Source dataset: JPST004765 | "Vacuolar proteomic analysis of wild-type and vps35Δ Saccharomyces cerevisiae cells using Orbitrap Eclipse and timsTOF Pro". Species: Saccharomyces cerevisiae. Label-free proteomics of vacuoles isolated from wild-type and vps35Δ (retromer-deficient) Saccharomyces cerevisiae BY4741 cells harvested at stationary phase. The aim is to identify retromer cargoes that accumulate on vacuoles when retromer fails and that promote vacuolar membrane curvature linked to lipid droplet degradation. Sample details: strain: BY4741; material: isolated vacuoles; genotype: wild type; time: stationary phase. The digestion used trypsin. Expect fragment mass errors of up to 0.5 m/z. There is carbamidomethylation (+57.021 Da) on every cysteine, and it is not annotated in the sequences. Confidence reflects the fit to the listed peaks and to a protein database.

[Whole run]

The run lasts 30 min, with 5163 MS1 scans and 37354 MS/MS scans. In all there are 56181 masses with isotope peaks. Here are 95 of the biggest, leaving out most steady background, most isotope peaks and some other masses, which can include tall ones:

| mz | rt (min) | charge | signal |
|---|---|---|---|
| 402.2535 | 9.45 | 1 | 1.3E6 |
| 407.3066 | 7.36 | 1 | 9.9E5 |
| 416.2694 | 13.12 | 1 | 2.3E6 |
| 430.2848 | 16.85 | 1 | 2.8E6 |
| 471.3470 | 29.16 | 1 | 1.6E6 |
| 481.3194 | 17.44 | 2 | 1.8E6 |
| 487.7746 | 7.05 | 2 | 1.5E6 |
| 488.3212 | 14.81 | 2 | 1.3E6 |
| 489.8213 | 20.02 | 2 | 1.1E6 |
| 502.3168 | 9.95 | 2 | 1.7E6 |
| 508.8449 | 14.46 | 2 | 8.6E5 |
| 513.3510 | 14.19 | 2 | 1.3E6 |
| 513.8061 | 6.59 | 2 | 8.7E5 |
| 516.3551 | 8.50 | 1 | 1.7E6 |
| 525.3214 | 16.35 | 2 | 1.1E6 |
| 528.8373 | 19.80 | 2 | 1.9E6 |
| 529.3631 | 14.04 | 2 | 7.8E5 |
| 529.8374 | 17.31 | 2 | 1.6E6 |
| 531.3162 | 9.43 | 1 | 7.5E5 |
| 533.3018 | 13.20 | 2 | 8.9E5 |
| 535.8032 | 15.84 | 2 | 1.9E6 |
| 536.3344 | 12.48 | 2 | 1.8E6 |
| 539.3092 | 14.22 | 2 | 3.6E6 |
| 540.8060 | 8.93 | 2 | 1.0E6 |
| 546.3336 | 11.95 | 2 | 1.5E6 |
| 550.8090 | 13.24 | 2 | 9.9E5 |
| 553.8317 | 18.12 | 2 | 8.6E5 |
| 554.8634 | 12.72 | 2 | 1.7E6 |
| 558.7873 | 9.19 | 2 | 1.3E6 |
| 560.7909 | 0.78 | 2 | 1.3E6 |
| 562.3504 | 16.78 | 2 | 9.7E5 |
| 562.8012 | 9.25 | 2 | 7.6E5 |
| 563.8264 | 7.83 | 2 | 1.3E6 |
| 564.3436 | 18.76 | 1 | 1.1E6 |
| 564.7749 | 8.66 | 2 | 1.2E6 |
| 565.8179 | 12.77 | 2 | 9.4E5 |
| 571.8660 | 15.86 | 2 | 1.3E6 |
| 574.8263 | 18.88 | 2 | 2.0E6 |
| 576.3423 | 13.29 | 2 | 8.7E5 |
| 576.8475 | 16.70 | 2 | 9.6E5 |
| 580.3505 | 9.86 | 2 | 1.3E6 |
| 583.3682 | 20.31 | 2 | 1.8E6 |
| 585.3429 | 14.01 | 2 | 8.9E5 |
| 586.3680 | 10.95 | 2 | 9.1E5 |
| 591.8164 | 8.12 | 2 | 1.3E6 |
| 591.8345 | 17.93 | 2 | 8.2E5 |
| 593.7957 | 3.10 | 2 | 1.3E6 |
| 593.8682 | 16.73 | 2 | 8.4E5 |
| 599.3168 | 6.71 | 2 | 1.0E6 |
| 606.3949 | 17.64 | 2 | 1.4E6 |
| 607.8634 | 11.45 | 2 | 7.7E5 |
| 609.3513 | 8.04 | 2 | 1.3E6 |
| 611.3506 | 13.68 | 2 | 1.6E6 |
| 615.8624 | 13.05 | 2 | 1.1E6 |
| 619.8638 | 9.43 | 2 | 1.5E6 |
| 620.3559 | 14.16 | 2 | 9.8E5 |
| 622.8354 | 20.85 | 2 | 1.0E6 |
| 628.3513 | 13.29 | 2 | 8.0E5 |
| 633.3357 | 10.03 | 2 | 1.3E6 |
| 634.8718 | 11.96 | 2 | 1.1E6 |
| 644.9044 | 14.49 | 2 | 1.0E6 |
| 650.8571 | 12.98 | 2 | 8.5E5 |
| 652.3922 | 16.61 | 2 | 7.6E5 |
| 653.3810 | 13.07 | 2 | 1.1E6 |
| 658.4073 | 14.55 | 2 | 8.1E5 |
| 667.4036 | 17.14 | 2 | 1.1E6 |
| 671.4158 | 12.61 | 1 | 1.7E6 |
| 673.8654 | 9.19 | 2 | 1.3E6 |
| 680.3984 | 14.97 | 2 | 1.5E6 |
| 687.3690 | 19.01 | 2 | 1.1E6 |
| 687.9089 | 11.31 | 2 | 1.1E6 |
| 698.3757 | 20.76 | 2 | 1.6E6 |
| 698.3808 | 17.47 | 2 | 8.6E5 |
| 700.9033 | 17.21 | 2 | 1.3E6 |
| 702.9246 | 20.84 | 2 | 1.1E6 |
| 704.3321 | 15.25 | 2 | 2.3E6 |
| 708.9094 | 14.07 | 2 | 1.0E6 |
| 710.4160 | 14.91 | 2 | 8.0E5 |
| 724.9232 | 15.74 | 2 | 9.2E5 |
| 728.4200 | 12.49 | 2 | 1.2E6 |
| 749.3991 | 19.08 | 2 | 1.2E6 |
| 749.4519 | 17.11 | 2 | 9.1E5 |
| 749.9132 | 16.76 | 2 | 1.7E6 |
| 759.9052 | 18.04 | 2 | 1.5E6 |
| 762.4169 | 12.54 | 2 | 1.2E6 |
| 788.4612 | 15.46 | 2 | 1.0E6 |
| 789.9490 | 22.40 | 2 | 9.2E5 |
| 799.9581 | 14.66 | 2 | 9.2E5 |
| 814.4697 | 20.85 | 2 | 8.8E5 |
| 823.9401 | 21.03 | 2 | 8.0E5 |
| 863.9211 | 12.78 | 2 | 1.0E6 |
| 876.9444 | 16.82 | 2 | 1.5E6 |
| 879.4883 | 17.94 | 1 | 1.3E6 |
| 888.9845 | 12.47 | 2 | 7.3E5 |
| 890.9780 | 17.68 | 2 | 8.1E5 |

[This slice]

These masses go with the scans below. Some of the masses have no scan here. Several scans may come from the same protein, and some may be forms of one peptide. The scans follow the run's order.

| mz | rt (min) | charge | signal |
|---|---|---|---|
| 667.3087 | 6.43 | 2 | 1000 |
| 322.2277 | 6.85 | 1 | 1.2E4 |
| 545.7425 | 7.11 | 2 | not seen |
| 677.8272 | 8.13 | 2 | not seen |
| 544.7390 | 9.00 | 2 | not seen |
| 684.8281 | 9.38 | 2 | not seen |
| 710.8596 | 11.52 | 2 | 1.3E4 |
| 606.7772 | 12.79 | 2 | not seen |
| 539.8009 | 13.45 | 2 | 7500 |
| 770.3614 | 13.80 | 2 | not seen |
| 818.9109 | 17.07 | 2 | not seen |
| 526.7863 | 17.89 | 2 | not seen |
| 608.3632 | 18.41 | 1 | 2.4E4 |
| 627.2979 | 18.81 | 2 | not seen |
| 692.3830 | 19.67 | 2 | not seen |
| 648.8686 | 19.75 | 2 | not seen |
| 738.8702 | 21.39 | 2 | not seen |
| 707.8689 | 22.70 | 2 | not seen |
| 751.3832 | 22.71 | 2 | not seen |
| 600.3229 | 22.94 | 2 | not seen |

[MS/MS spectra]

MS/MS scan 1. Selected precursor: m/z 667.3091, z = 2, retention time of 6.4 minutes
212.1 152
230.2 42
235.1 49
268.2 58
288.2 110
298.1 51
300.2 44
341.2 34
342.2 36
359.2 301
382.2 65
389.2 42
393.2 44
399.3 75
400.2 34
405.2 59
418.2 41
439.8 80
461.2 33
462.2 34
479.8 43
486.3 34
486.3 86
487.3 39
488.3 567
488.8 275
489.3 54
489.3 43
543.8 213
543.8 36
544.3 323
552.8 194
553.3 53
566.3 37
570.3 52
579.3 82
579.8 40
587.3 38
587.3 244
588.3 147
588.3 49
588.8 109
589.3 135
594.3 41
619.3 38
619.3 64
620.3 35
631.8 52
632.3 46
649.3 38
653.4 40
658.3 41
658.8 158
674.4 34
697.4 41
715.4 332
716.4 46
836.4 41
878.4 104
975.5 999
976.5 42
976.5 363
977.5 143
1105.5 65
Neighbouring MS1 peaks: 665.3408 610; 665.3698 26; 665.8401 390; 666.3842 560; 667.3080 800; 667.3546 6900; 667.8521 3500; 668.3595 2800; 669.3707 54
Top hit: ASAEPYQTSHSR (almost certain, 99%)
Explained peaks: [(399.3, "y_3"), (486.3, "y_4"), (587.3, "y_5"), (715.4, "y_6"), (878.4, "y_7"), (439.8, "y_7++"), (975.5, "y_8"), (488.3, "y_8++"), (552.8, "y_9++"), (631.8, "y_11++"), (230.2, "b_3"), (359.2, "b_4"), (619.3, "b_6"), (382.2, "y_3-NH3"), (570.3, "y_5-NH3"), (697.4, "y_6-H2O"), (543.8, "y_9-H2O++"), (579.3, "y_10-H2O++"), (212.1, "b_3-H2O"), (341.2, "b_4-H2O"), (658.3, "p-H2O++"), (620.3, "b_6 iso1"), (716.4, "y_6 iso1"), (976.5, "y_8 iso1")]

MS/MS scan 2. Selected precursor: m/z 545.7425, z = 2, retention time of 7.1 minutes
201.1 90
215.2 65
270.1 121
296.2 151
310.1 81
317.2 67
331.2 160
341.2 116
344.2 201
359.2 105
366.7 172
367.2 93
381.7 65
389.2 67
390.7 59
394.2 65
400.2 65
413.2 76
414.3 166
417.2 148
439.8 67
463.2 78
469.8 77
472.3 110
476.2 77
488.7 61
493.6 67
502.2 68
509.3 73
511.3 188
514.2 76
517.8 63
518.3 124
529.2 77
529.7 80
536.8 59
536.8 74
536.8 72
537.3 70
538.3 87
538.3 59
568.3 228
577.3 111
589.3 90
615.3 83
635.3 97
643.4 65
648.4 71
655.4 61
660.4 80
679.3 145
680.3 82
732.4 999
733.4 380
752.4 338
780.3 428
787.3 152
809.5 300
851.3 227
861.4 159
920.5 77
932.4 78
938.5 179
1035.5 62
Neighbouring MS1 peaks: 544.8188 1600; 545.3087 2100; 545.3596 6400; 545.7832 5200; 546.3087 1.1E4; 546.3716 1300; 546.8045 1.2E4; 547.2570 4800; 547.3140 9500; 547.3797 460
Relative to scan 1, this peptide measures about 243.13 Da lighter. Shared peaks include that scan's b_4. Shifted by that mass, divided by the ion's charge: scan 1's y_5 to 344.2 (y_3 here), y_6 to 472.3 (y_4 here), y_7 to 635.3 (y_5 here), y_8 to 732.4 (y_6 here), y_8++ to 366.7 (y_6++ here).
Top hit: ASAEPYQTSH (almost certain, 99%)
Explained peaks: [(344.2, "y_3"), (472.3, "y_4"), (635.3, "y_5"), (732.4, "y_6"), (366.7, "y_6++"), (861.4, "y_7"), (932.4, "y_8"), (359.2, "b_4"), (341.2, "b_4-H2O"), (331.2, "a_4"), (536.8, "p-H2O++"), (733.4, "y_6 iso1")]

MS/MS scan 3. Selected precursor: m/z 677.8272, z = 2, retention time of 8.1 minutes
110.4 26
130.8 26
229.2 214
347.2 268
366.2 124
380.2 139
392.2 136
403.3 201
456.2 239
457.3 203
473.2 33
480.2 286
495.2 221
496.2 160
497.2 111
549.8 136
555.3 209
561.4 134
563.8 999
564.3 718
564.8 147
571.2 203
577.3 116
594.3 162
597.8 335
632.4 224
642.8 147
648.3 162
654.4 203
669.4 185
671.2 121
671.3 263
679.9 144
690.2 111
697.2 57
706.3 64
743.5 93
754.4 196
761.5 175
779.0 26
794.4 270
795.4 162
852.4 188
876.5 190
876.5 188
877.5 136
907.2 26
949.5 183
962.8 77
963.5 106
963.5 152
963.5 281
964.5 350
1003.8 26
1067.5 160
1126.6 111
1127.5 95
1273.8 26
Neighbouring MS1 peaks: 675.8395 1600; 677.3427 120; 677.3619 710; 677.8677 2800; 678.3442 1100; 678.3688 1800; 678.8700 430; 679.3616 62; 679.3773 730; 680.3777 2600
Top hit: DIYSDEASAQKK (almost certain, 99%)
Explained peaks: [(403.3, "y_3"), (561.4, "y_5"), (632.4, "y_6"), (761.5, "y_7"), (876.5, "y_8"), (963.5, "y_9"), (1126.6, "y_10"), (563.8, "y_10++"), (229.2, "b_2"), (392.2, "b_3"), (594.3, "b_5"), (794.4, "b_7"), (743.5, "y_7-H2O"), (473.2, "y_9-H2O++"), (577.3, "b_5-NH3"), (706.3, "b_6-NH3"), (795.4, "b_7 iso1"), (1127.5, "y_10 iso1")]

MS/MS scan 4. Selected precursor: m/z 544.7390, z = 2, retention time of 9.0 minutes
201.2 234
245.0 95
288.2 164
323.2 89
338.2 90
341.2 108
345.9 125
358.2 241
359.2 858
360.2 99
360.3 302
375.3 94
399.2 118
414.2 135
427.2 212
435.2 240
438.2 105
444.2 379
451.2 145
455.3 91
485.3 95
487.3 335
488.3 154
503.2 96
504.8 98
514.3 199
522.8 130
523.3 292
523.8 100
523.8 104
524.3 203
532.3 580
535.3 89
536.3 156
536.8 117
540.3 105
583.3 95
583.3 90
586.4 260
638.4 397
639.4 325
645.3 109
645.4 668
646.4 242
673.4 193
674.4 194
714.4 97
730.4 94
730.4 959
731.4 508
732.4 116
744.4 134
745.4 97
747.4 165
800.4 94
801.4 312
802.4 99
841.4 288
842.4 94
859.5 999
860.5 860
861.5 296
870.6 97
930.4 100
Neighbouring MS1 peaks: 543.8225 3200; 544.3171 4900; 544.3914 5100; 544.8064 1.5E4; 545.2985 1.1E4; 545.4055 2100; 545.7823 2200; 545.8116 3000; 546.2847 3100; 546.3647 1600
Top hit: NNMNQQDPK (more likely than not, 70%)
Explained peaks: [(359.2, "y_3"), (487.3, "y_4"), (860.5, "y_7"), (730.4, "b_6"), (341.2, "y_3-H2O"), (201.2, "a_2"), (731.4, "b_6 iso1"), (861.5, "y_7 iso1")]

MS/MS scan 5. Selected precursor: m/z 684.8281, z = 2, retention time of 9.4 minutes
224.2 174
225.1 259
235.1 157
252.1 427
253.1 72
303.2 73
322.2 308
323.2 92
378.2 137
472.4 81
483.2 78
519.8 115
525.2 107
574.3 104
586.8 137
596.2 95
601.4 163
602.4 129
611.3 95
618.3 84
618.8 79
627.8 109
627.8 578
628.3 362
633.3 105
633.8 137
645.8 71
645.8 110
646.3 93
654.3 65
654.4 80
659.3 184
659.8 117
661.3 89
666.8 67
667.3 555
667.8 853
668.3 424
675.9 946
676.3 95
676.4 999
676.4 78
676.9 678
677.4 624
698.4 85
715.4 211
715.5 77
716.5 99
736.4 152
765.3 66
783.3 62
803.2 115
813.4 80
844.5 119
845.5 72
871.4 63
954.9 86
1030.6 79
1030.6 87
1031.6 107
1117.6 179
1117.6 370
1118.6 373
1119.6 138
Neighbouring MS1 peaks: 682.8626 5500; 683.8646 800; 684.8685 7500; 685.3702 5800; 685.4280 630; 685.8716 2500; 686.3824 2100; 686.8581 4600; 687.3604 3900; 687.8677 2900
Top hit: NHSGEENEALLR (almost certain, 99%)
Explained peaks: [(472.4, "y_4"), (601.4, "y_5"), (715.4, "y_6"), (844.5, "y_7"), (1030.6, "y_9"), (1117.6, "y_10"), (627.8, "y_11++"), (252.1, "b_2"), (525.2, "b_5"), (654.4, "b_6"), (698.4, "y_6-NH3"), (618.8, "y_11-H2O++"), (235.1, "b_2-NH3"), (322.2, "b_3-NH3"), (378.2, "b_4-H2O"), (224.2, "a_2"), (675.9, "p-H2O++"), (845.5, "y_7 iso1")]

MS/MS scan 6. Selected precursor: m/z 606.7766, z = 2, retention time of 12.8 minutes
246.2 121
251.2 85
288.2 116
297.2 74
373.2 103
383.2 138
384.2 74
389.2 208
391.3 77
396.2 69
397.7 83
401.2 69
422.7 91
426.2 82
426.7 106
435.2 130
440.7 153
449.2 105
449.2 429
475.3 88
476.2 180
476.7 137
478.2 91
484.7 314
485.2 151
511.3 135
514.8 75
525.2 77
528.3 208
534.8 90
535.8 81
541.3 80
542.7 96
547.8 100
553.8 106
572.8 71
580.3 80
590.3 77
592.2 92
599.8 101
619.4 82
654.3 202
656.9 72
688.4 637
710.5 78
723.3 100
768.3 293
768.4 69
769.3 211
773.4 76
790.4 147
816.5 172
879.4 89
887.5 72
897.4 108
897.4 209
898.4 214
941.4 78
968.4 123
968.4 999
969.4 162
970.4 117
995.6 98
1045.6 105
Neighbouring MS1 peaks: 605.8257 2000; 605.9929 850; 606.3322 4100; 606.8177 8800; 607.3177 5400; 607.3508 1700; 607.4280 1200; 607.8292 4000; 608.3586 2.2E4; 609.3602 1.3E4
Against scan 5, this peptide measures about 156.10 Da lighter. The peaks in common include scan 5's b_5 and b_6. Moved by the same mass: that scan's y_7 to 688.4 (y_6 here).
Top hit: NHSGEENEALL (almost certain, 99%)
Explained peaks: [(688.4, "y_6"), (396.2, "b_4"), (525.2, "b_5"), (654.3, "b_6"), (768.3, "b_7"), (897.4, "b_8"), (449.2, "b_8++"), (968.4, "b_9"), (484.7, "b_9++"), (879.4, "b_8-H2O"), (969.4, "b_9 iso1")]

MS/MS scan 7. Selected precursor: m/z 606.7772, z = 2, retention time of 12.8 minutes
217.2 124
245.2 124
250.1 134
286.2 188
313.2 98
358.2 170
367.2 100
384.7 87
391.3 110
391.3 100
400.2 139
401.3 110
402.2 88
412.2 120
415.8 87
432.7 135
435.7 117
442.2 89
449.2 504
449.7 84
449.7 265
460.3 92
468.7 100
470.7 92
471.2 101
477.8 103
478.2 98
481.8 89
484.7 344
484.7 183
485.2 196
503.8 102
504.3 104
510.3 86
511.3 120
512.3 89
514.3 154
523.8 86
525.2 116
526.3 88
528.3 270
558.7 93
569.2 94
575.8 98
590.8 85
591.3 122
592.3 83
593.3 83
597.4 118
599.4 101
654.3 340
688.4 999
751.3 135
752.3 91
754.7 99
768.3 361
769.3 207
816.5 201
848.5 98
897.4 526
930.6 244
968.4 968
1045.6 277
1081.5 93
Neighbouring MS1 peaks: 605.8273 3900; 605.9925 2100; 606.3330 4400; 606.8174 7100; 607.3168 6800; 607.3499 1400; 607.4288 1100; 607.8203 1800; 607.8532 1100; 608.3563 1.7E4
The same precursor as scan 6 and at about the same time. Shared peaks include scan 6's b_5, b_6, b_7, b_8, b_8++, b_9, b_9++ and y_6.
Top hit: NHSGEENEALL (almost certain, 99%)
Explained peaks: [(245.2, "y_2"), (688.4, "y_6"), (525.2, "b_5"), (654.3, "b_6"), (768.3, "b_7"), (897.4, "b_8"), (449.2, "b_8++"), (968.4, "b_9"), (484.7, "b_9++"), (1081.5, "b_10"), (751.3, "b_7-NH3"), (769.3, "b_7 iso1")]

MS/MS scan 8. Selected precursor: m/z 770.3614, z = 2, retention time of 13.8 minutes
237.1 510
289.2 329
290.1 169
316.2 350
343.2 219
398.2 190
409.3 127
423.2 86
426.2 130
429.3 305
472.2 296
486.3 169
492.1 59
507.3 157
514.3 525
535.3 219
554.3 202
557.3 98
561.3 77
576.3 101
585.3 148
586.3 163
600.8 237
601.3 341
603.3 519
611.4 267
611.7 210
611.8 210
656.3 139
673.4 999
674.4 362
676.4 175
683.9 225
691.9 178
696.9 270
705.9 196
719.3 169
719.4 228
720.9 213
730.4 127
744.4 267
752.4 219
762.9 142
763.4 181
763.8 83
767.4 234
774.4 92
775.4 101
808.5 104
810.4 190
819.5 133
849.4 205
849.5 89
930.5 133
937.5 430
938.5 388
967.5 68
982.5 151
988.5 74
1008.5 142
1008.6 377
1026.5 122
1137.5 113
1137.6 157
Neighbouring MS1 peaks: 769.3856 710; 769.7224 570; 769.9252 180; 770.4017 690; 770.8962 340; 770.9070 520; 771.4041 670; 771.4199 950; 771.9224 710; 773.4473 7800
Top hit: SDLSEAYTPSLNDK (almost certain, 99%)
Explained peaks: [(576.3, "y_5"), (673.4, "y_6"), (774.4, "y_7"), (937.5, "y_8"), (1008.6, "y_9"), (1137.6, "y_10"), (316.2, "b_3"), (603.3, "b_6"), (656.3, "y_6-NH3"), (514.3, "b_5-H2O"), (585.3, "b_6-H2O"), (849.4, "b_8-H2O"), (674.4, "y_6 iso1")]

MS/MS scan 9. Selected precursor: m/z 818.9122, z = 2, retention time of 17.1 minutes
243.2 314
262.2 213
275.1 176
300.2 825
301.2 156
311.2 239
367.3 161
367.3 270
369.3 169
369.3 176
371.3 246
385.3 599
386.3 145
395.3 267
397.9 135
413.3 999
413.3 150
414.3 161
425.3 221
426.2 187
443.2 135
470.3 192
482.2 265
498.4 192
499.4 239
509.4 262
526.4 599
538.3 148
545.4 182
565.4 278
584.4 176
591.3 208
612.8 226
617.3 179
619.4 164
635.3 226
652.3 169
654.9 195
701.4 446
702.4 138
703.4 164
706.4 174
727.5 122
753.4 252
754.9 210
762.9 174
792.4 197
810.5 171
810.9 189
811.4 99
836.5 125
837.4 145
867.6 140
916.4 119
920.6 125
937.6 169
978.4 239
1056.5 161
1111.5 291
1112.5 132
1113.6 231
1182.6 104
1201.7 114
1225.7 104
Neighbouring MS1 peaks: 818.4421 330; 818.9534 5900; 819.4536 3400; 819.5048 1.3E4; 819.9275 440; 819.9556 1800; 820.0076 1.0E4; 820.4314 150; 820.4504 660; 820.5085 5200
Top hit: ELGLIGSDSINNYNK (highly likely, 95%)
Explained peaks: [(538.3, "y_4"), (652.3, "y_5"), (1111.5, "y_10"), (612.8, "y_11++"), (243.2, "b_2"), (300.2, "b_3"), (413.3, "b_4"), (526.4, "b_5"), (635.3, "y_5-NH3"), (395.3, "b_4-H2O"), (565.4, "b_6-H2O"), (385.3, "a_4"), (498.4, "a_5"), (1112.5, "y_10 iso1")]

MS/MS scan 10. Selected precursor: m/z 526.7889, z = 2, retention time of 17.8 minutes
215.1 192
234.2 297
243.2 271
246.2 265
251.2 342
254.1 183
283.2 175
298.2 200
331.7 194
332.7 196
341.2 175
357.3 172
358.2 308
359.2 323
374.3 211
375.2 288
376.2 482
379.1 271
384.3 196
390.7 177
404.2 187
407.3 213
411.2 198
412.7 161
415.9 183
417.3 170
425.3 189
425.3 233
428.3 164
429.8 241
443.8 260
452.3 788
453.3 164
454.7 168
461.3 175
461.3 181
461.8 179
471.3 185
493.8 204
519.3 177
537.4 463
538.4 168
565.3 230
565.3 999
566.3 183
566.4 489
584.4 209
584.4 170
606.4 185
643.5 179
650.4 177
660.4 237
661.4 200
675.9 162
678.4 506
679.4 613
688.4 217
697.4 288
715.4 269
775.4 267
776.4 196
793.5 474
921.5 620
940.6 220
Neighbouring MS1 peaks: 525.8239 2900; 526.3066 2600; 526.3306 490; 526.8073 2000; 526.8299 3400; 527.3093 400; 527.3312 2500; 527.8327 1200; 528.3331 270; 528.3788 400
Top hit: LHSNILNEI (almost certain, 98%)
Explained peaks: [(375.2, "y_3"), (715.4, "y_6"), (251.2, "b_2"), (452.3, "b_4"), (565.3, "b_5"), (678.4, "b_6"), (921.5, "b_8"), (243.2, "y_2-H2O"), (357.3, "y_3-H2O"), (358.2, "y_3-NH3"), (584.4, "y_5-NH3"), (697.4, "y_6-H2O"), (660.4, "b_6-H2O"), (775.4, "b_7-NH3"), (453.3, "b_4 iso1"), (566.3, "b_5 iso1")]

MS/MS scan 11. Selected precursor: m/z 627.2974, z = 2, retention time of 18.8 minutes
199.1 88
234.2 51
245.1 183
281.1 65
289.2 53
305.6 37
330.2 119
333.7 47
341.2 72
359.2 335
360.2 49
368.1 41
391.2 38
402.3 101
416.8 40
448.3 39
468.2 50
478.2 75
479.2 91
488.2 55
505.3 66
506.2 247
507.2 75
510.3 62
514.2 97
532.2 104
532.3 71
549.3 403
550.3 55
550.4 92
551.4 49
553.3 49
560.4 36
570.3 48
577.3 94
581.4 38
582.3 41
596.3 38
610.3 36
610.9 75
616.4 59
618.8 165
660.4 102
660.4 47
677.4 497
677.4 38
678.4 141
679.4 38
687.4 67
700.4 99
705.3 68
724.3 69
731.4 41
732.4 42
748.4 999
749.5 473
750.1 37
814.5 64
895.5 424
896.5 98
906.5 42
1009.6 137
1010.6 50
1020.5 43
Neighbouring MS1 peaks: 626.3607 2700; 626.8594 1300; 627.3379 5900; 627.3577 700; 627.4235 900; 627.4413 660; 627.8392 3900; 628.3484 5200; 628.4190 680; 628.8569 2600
Top hit: DENFAQFLNR (almost certain, 99%)
Explained peaks: [(289.2, "y_2"), (402.3, "y_3"), (549.3, "y_4"), (677.4, "y_5"), (748.4, "y_6"), (895.5, "y_7"), (448.3, "y_7++"), (1009.6, "y_8"), (505.3, "y_8++"), (245.1, "b_2"), (359.2, "b_3"), (506.2, "b_4"), (577.3, "b_5"), (705.3, "b_6"), (532.2, "y_4-NH3"), (660.4, "y_5-NH3"), (731.4, "y_6-NH3"), (341.2, "b_3-H2O"), (488.2, "b_4-H2O"), (687.4, "b_6-H2O"), (478.2, "a_4"), (360.2, "b_3 iso1"), (507.2, "b_4 iso1"), (550.3, "y_4 iso1"), (749.5, "y_6 iso1"), (896.5, "y_7 iso1"), (1010.6, "y_8 iso1")]

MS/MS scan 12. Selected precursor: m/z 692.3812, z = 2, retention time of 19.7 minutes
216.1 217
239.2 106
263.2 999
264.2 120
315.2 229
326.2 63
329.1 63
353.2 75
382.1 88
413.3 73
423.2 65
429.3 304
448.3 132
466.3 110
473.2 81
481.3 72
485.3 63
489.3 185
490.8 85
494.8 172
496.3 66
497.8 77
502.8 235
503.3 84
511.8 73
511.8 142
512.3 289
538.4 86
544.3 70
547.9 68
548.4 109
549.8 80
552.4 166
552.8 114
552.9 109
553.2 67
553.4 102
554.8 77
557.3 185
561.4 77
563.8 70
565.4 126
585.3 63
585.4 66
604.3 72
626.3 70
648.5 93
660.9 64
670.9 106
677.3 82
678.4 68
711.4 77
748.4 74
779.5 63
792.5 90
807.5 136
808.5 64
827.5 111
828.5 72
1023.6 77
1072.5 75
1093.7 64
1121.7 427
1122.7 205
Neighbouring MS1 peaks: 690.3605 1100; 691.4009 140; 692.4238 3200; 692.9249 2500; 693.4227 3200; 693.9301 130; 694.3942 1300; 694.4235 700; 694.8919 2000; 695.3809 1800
Top hit: SQVNKPGPLTVPF (almost certain, 99%)
Explained peaks: [(263.2, "y_2"), (827.5, "y_8"), (216.1, "b_2"), (315.2, "b_3"), (429.3, "b_4"), (557.3, "b_5"), (711.4, "b_7"), (808.5, "b_8"), (511.8, "b_10++"), (1121.7, "b_11"), (1093.7, "a_11"), (828.5, "y_8 iso1"), (1122.7, "b_11 iso1")]

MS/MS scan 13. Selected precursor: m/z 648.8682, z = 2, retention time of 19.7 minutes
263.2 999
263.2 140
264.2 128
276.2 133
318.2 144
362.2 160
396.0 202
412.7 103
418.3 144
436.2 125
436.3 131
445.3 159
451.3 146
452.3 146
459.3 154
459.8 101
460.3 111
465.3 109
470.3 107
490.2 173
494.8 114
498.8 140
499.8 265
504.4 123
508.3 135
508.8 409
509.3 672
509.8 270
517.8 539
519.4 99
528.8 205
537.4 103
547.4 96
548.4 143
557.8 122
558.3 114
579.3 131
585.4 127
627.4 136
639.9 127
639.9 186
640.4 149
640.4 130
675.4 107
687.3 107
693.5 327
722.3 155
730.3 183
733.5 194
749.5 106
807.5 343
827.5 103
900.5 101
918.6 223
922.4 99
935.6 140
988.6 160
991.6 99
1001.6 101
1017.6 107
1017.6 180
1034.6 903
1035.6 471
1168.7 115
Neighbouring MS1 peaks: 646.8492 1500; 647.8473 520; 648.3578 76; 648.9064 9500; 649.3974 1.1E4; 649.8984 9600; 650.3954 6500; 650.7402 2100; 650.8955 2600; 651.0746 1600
Compared with scan 12, this peptide measures about 87.03 Da lighter. Recurring here: scan 12's y_2 and y_8. Moved by the same mass: that scan's b_5 to 470.3 (b_4 here), b_11 to 1034.6 (b_10 here).
Top hit: QVNKPGPLTVPF (more likely than not, 80%)
Explained peaks: [(263.2, "y_2"), (362.2, "y_3"), (730.3, "y_7"), (827.5, "y_8"), (1168.7, "y_11"), (470.3, "b_4"), (935.6, "b_9"), (1034.6, "b_10"), (517.8, "b_10++"), (445.3, "y_4-H2O"), (452.3, "b_4-H2O"), (918.6, "b_9-NH3"), (1017.6, "b_10-NH3"), (639.9, "p-H2O++"), (1035.6, "b_10 iso1")]

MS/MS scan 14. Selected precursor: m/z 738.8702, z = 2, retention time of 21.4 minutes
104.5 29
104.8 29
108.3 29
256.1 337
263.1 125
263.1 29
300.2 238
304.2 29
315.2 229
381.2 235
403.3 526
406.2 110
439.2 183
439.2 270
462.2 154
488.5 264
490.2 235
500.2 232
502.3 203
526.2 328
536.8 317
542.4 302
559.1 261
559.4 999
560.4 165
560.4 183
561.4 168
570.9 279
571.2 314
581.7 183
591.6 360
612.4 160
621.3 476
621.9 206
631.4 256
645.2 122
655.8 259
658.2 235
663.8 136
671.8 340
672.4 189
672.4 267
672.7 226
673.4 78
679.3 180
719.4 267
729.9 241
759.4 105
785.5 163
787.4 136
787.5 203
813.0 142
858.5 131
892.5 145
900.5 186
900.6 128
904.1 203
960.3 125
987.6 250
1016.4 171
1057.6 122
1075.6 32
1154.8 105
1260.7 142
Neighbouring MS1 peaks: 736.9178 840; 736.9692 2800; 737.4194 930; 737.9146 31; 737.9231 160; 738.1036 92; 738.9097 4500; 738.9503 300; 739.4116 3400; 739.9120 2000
Top hit: SESWSDLLRPVTS (almost certain, 99%)
Explained peaks: [(403.3, "y_4"), (559.4, "y_5"), (672.4, "y_6"), (785.5, "y_7"), (900.6, "y_8"), (987.6, "y_9"), (1260.7, "y_11"), (304.2, "b_3"), (490.2, "b_4"), (787.4, "b_7-H2O"), (1057.6, "b_9-NH3"), (462.2, "a_4"), (729.9, "p-H2O++"), (560.4, "y_5 iso1")]

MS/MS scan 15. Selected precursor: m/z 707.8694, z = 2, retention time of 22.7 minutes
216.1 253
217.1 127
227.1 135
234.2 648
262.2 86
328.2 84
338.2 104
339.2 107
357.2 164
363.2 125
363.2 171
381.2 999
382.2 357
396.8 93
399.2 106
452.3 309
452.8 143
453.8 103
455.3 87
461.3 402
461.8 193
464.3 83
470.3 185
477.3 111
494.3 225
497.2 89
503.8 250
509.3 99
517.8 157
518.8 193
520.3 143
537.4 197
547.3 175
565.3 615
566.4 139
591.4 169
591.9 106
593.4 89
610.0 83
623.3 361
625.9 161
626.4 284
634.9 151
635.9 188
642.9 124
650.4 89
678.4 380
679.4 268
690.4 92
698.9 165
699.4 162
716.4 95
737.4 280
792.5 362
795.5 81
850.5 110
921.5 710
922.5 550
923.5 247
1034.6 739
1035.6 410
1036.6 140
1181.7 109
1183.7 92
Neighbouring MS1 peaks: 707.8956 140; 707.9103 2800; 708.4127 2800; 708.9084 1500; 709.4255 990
Relative to scan 10, this peptide measures about 362.16 Da heavier. Recurring here: scan 10's b_4, b_5, b_6 and b_8. Shifted by that mass: scan 10's y_3 to 737.4 (y_6 here).
Top hit: LHSNILNEIFSQ (almost certain, 99%)
Explained peaks: [(234.2, "y_2"), (381.2, "y_3"), (494.3, "y_4"), (623.3, "y_5"), (737.4, "y_6"), (850.5, "y_7"), (338.2, "b_3"), (452.3, "b_4"), (565.3, "b_5"), (678.4, "b_6"), (792.5, "b_7"), (921.5, "b_8"), (461.3, "b_8++"), (1034.6, "b_9"), (1181.7, "b_10"), (216.1, "y_2-H2O"), (363.2, "y_3-H2O"), (477.3, "y_4-NH3"), (547.3, "b_5-H2O"), (537.4, "a_5"), (650.4, "a_6"), (698.9, "p-H2O++"), (382.2, "y_3 iso1"), (566.4, "b_5 iso1"), (1035.6, "b_9 iso1")]

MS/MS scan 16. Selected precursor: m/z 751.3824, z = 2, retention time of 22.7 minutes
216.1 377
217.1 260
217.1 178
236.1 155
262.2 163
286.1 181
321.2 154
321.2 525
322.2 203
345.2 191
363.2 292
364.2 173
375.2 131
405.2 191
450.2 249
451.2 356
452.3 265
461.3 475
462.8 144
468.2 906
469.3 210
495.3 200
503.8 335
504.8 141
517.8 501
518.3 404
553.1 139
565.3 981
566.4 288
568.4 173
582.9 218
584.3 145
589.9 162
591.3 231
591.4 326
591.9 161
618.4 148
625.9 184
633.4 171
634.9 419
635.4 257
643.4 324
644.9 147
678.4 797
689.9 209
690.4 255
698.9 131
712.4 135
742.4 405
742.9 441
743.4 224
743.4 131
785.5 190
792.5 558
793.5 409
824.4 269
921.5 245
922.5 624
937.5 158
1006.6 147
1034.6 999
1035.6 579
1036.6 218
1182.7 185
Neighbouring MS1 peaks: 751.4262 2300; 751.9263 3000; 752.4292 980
Relative to scan 15, the neutral mass is about 87.03 Da heavier. The peaks in common include scan 15's b_4, b_5, b_6, b_7, b_8, b_8++ and b_9. Shifted by that mass: scan 15's y_2 to 321.2 (y_3 here), y_3 to 468.2 (y_4 here), y_6 to 824.4 (y_7 here), y_7 to 937.5 (y_8 here).
Top hit: LHSNILNEIFSQS (almost certain, 99%)
Explained peaks: [(321.2, "y_3"), (468.2, "y_4"), (824.4, "y_7"), (937.5, "y_8"), (452.3, "b_4"), (565.3, "b_5"), (678.4, "b_6"), (792.5, "b_7"), (921.5, "b_8"), (461.3, "b_8++"), (1034.6, "b_9"), (517.8, "b_9++"), (591.4, "b_10++"), (634.9, "b_11++"), (698.9, "b_12++"), (216.1, "y_2-H2O"), (450.2, "y_4-H2O"), (451.2, "y_4-NH3"), (1006.6, "a_9"), (742.4, "p-H2O++"), (469.3, "y_4 iso1"), (566.4, "b_5 iso1"), (1035.6, "b_9 iso1")]

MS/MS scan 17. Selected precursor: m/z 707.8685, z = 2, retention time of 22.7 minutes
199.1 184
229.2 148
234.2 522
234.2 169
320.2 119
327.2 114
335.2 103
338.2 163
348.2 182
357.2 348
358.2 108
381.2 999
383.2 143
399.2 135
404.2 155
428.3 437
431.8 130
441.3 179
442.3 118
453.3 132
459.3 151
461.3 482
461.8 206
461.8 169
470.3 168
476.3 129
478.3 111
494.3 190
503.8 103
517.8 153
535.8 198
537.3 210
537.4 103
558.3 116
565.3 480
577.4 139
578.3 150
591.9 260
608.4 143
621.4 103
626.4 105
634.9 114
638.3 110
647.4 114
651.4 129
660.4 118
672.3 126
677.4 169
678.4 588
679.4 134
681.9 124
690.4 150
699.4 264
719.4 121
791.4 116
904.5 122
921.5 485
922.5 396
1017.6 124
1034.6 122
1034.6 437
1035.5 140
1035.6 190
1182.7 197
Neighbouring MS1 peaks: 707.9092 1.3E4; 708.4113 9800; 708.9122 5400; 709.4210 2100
The same precursor as scan 15 and at about the same time. The peaks in common include that scan's b_5, b_6, b_8, b_8++, b_9, y_2, y_3 and y_4.
Top hit: LHSNILNEIFSQ (almost certain, 99%)
Explained peaks: [(234.2, "y_2"), (381.2, "y_3"), (494.3, "y_4"), (651.4, "y_11++"), (338.2, "b_3"), (565.3, "b_5"), (678.4, "b_6"), (921.5, "b_8"), (461.3, "b_8++"), (1034.6, "b_9"), (476.3, "y_4-H2O"), (719.4, "y_6-H2O"), (320.2, "b_3-H2O"), (660.4, "b_6-H2O"), (904.5, "b_8-NH3"), (1017.6, "b_9-NH3"), (537.3, "a_5"), (679.4, "b_6 iso1"), (1035.5, "b_9 iso1")]

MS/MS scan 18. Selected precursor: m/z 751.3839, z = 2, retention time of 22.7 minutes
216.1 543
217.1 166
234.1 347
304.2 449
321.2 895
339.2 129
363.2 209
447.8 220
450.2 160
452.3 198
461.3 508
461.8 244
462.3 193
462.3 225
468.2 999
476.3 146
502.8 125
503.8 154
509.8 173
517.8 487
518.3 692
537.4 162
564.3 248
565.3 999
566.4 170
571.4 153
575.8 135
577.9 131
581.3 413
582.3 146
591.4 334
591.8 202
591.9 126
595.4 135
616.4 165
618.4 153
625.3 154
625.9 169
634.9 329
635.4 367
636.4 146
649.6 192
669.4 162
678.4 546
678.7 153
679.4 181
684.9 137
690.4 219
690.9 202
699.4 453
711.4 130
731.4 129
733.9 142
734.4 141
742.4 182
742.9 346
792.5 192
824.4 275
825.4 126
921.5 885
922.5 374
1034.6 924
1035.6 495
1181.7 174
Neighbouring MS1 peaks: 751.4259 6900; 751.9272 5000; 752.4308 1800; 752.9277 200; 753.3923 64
Same precursor as scan 16 and at about the same time. The peaks in common include that scan's b_8++, b_9, b_9++, b_10++, b_11++, y_3, y_4 and y_7.
Top hit: LHSNILNEIFSQS (almost certain, 99%)
Explained peaks: [(234.1, "y_2"), (321.2, "y_3"), (468.2, "y_4"), (581.3, "y_5"), (824.4, "y_7"), (452.3, "b_4"), (565.3, "b_5"), (678.4, "b_6"), (792.5, "b_7"), (921.5, "b_8"), (461.3, "b_8++"), (1034.6, "b_9"), (517.8, "b_9++"), (1181.7, "b_10"), (591.4, "b_10++"), (634.9, "b_11++"), (216.1, "y_2-H2O"), (304.2, "y_3-NH3"), (450.2, "y_4-H2O"), (564.3, "y_5-NH3"), (537.4, "a_5"), (742.4, "p-H2O++"), (566.4, "b_5 iso1"), (582.3, "y_5 iso1"), (825.4, "y_7 iso1"), (922.5, "b_8 iso1"), (1035.6, "b_9 iso1")]

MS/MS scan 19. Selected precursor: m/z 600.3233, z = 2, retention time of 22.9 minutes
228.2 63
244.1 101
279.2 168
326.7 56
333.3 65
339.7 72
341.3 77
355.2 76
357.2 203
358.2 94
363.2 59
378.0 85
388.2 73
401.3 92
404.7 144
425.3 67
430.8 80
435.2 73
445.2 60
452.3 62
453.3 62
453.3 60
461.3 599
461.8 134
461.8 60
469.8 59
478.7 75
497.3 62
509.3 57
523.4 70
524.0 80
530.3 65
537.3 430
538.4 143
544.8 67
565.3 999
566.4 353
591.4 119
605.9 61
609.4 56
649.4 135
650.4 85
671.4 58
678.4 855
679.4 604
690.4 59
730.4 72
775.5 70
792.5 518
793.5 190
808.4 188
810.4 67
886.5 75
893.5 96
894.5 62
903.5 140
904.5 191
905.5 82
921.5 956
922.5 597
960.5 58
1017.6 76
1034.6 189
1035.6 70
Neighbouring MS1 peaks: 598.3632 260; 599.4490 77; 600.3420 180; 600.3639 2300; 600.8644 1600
Compared with scan 10, this peptide measures about 147.07 Da heavier. The peaks in common include scan 10's b_4, b_5, b_6 and b_8.
Top hit: LHSNILNEIF (almost certain, 99%)
Explained peaks: [(279.2, "y_2"), (452.3, "b_4"), (565.3, "b_5"), (678.4, "b_6"), (792.5, "b_7"), (921.5, "b_8"), (461.3, "b_8++"), (1034.6, "b_9"), (730.4, "y_6-H2O"), (435.2, "b_4-NH3"), (775.5, "b_7-NH3"), (903.5, "b_8-H2O"), (904.5, "b_8-NH3"), (1017.6, "b_9-NH3"), (893.5, "a_8"), (591.4, "p-H2O++"), (566.4, "b_5 iso1"), (793.5, "b_7 iso1"), (905.5, "b_8-NH3 iso1"), (922.5, "b_8 iso1"), (1035.6, "b_9 iso1")]

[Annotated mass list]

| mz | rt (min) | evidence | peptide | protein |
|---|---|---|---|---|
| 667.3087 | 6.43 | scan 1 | ASAEPYQTSHSR | YPR114W |
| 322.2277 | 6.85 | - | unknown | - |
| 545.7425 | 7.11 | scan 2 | ASAEPYQTSH | YPR114W |
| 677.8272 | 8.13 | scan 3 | DIYSDEASAQKK | RPS2 |
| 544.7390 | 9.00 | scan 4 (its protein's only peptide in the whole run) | NNMNQQDPK (uncertain) | ISD11, if the peptide is right (rests on one peptide) |
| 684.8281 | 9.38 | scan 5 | NHSGEENEALLR | MEH1 |
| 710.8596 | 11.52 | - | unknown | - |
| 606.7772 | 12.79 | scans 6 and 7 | NHSGEENEALL | MEH1 |
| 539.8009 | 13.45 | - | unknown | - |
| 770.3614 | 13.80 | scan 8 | SDLSEAYTPSLNDK | GTB1 |
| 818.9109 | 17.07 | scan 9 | ELGLIGSDSINNYNK | MDM20 |
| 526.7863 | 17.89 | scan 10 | LHSNILNEI | MEH1 |
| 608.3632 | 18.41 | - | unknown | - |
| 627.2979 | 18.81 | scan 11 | DENFAQFLNR | MDM20 |
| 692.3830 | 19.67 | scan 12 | SQVNKPGPLTVPF | MEH1 |
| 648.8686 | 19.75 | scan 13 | QVNKPGPLTVPF (uncertain) | MEH1, if the peptide is right |
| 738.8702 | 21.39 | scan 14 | SESWSDLLRPVTS | CDC33 |
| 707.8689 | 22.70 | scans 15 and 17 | LHSNILNEIFSQ | MEH1 |
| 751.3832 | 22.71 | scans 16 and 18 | LHSNILNEIFSQS | MEH1 |
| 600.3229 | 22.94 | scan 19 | LHSNILNEIF | MEH1 |

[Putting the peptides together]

- Scans 1 and 2: 2 peptides of Uncharacterized TLC domain-containing protein YPR114W (YPR114W, Q06107). These scans cover residues 126-137 of its 315 residues.
- Scans 5, 6, 7, 10, 12, 15, 16, 17, 18 and 19: 7 peptides of Protein MEH1 (MEH1, Q02205). These scans cover residues 10-21 and 160-184 of its 184 residues. Scan 13 may belong here too.
- Scans 9 and 11: 2 peptides of N-terminal acetyltransferase B complex subunit MDM20 (MDM20, Q12387). These scans cover residues 369-383 and 595-604 of its 796 residues.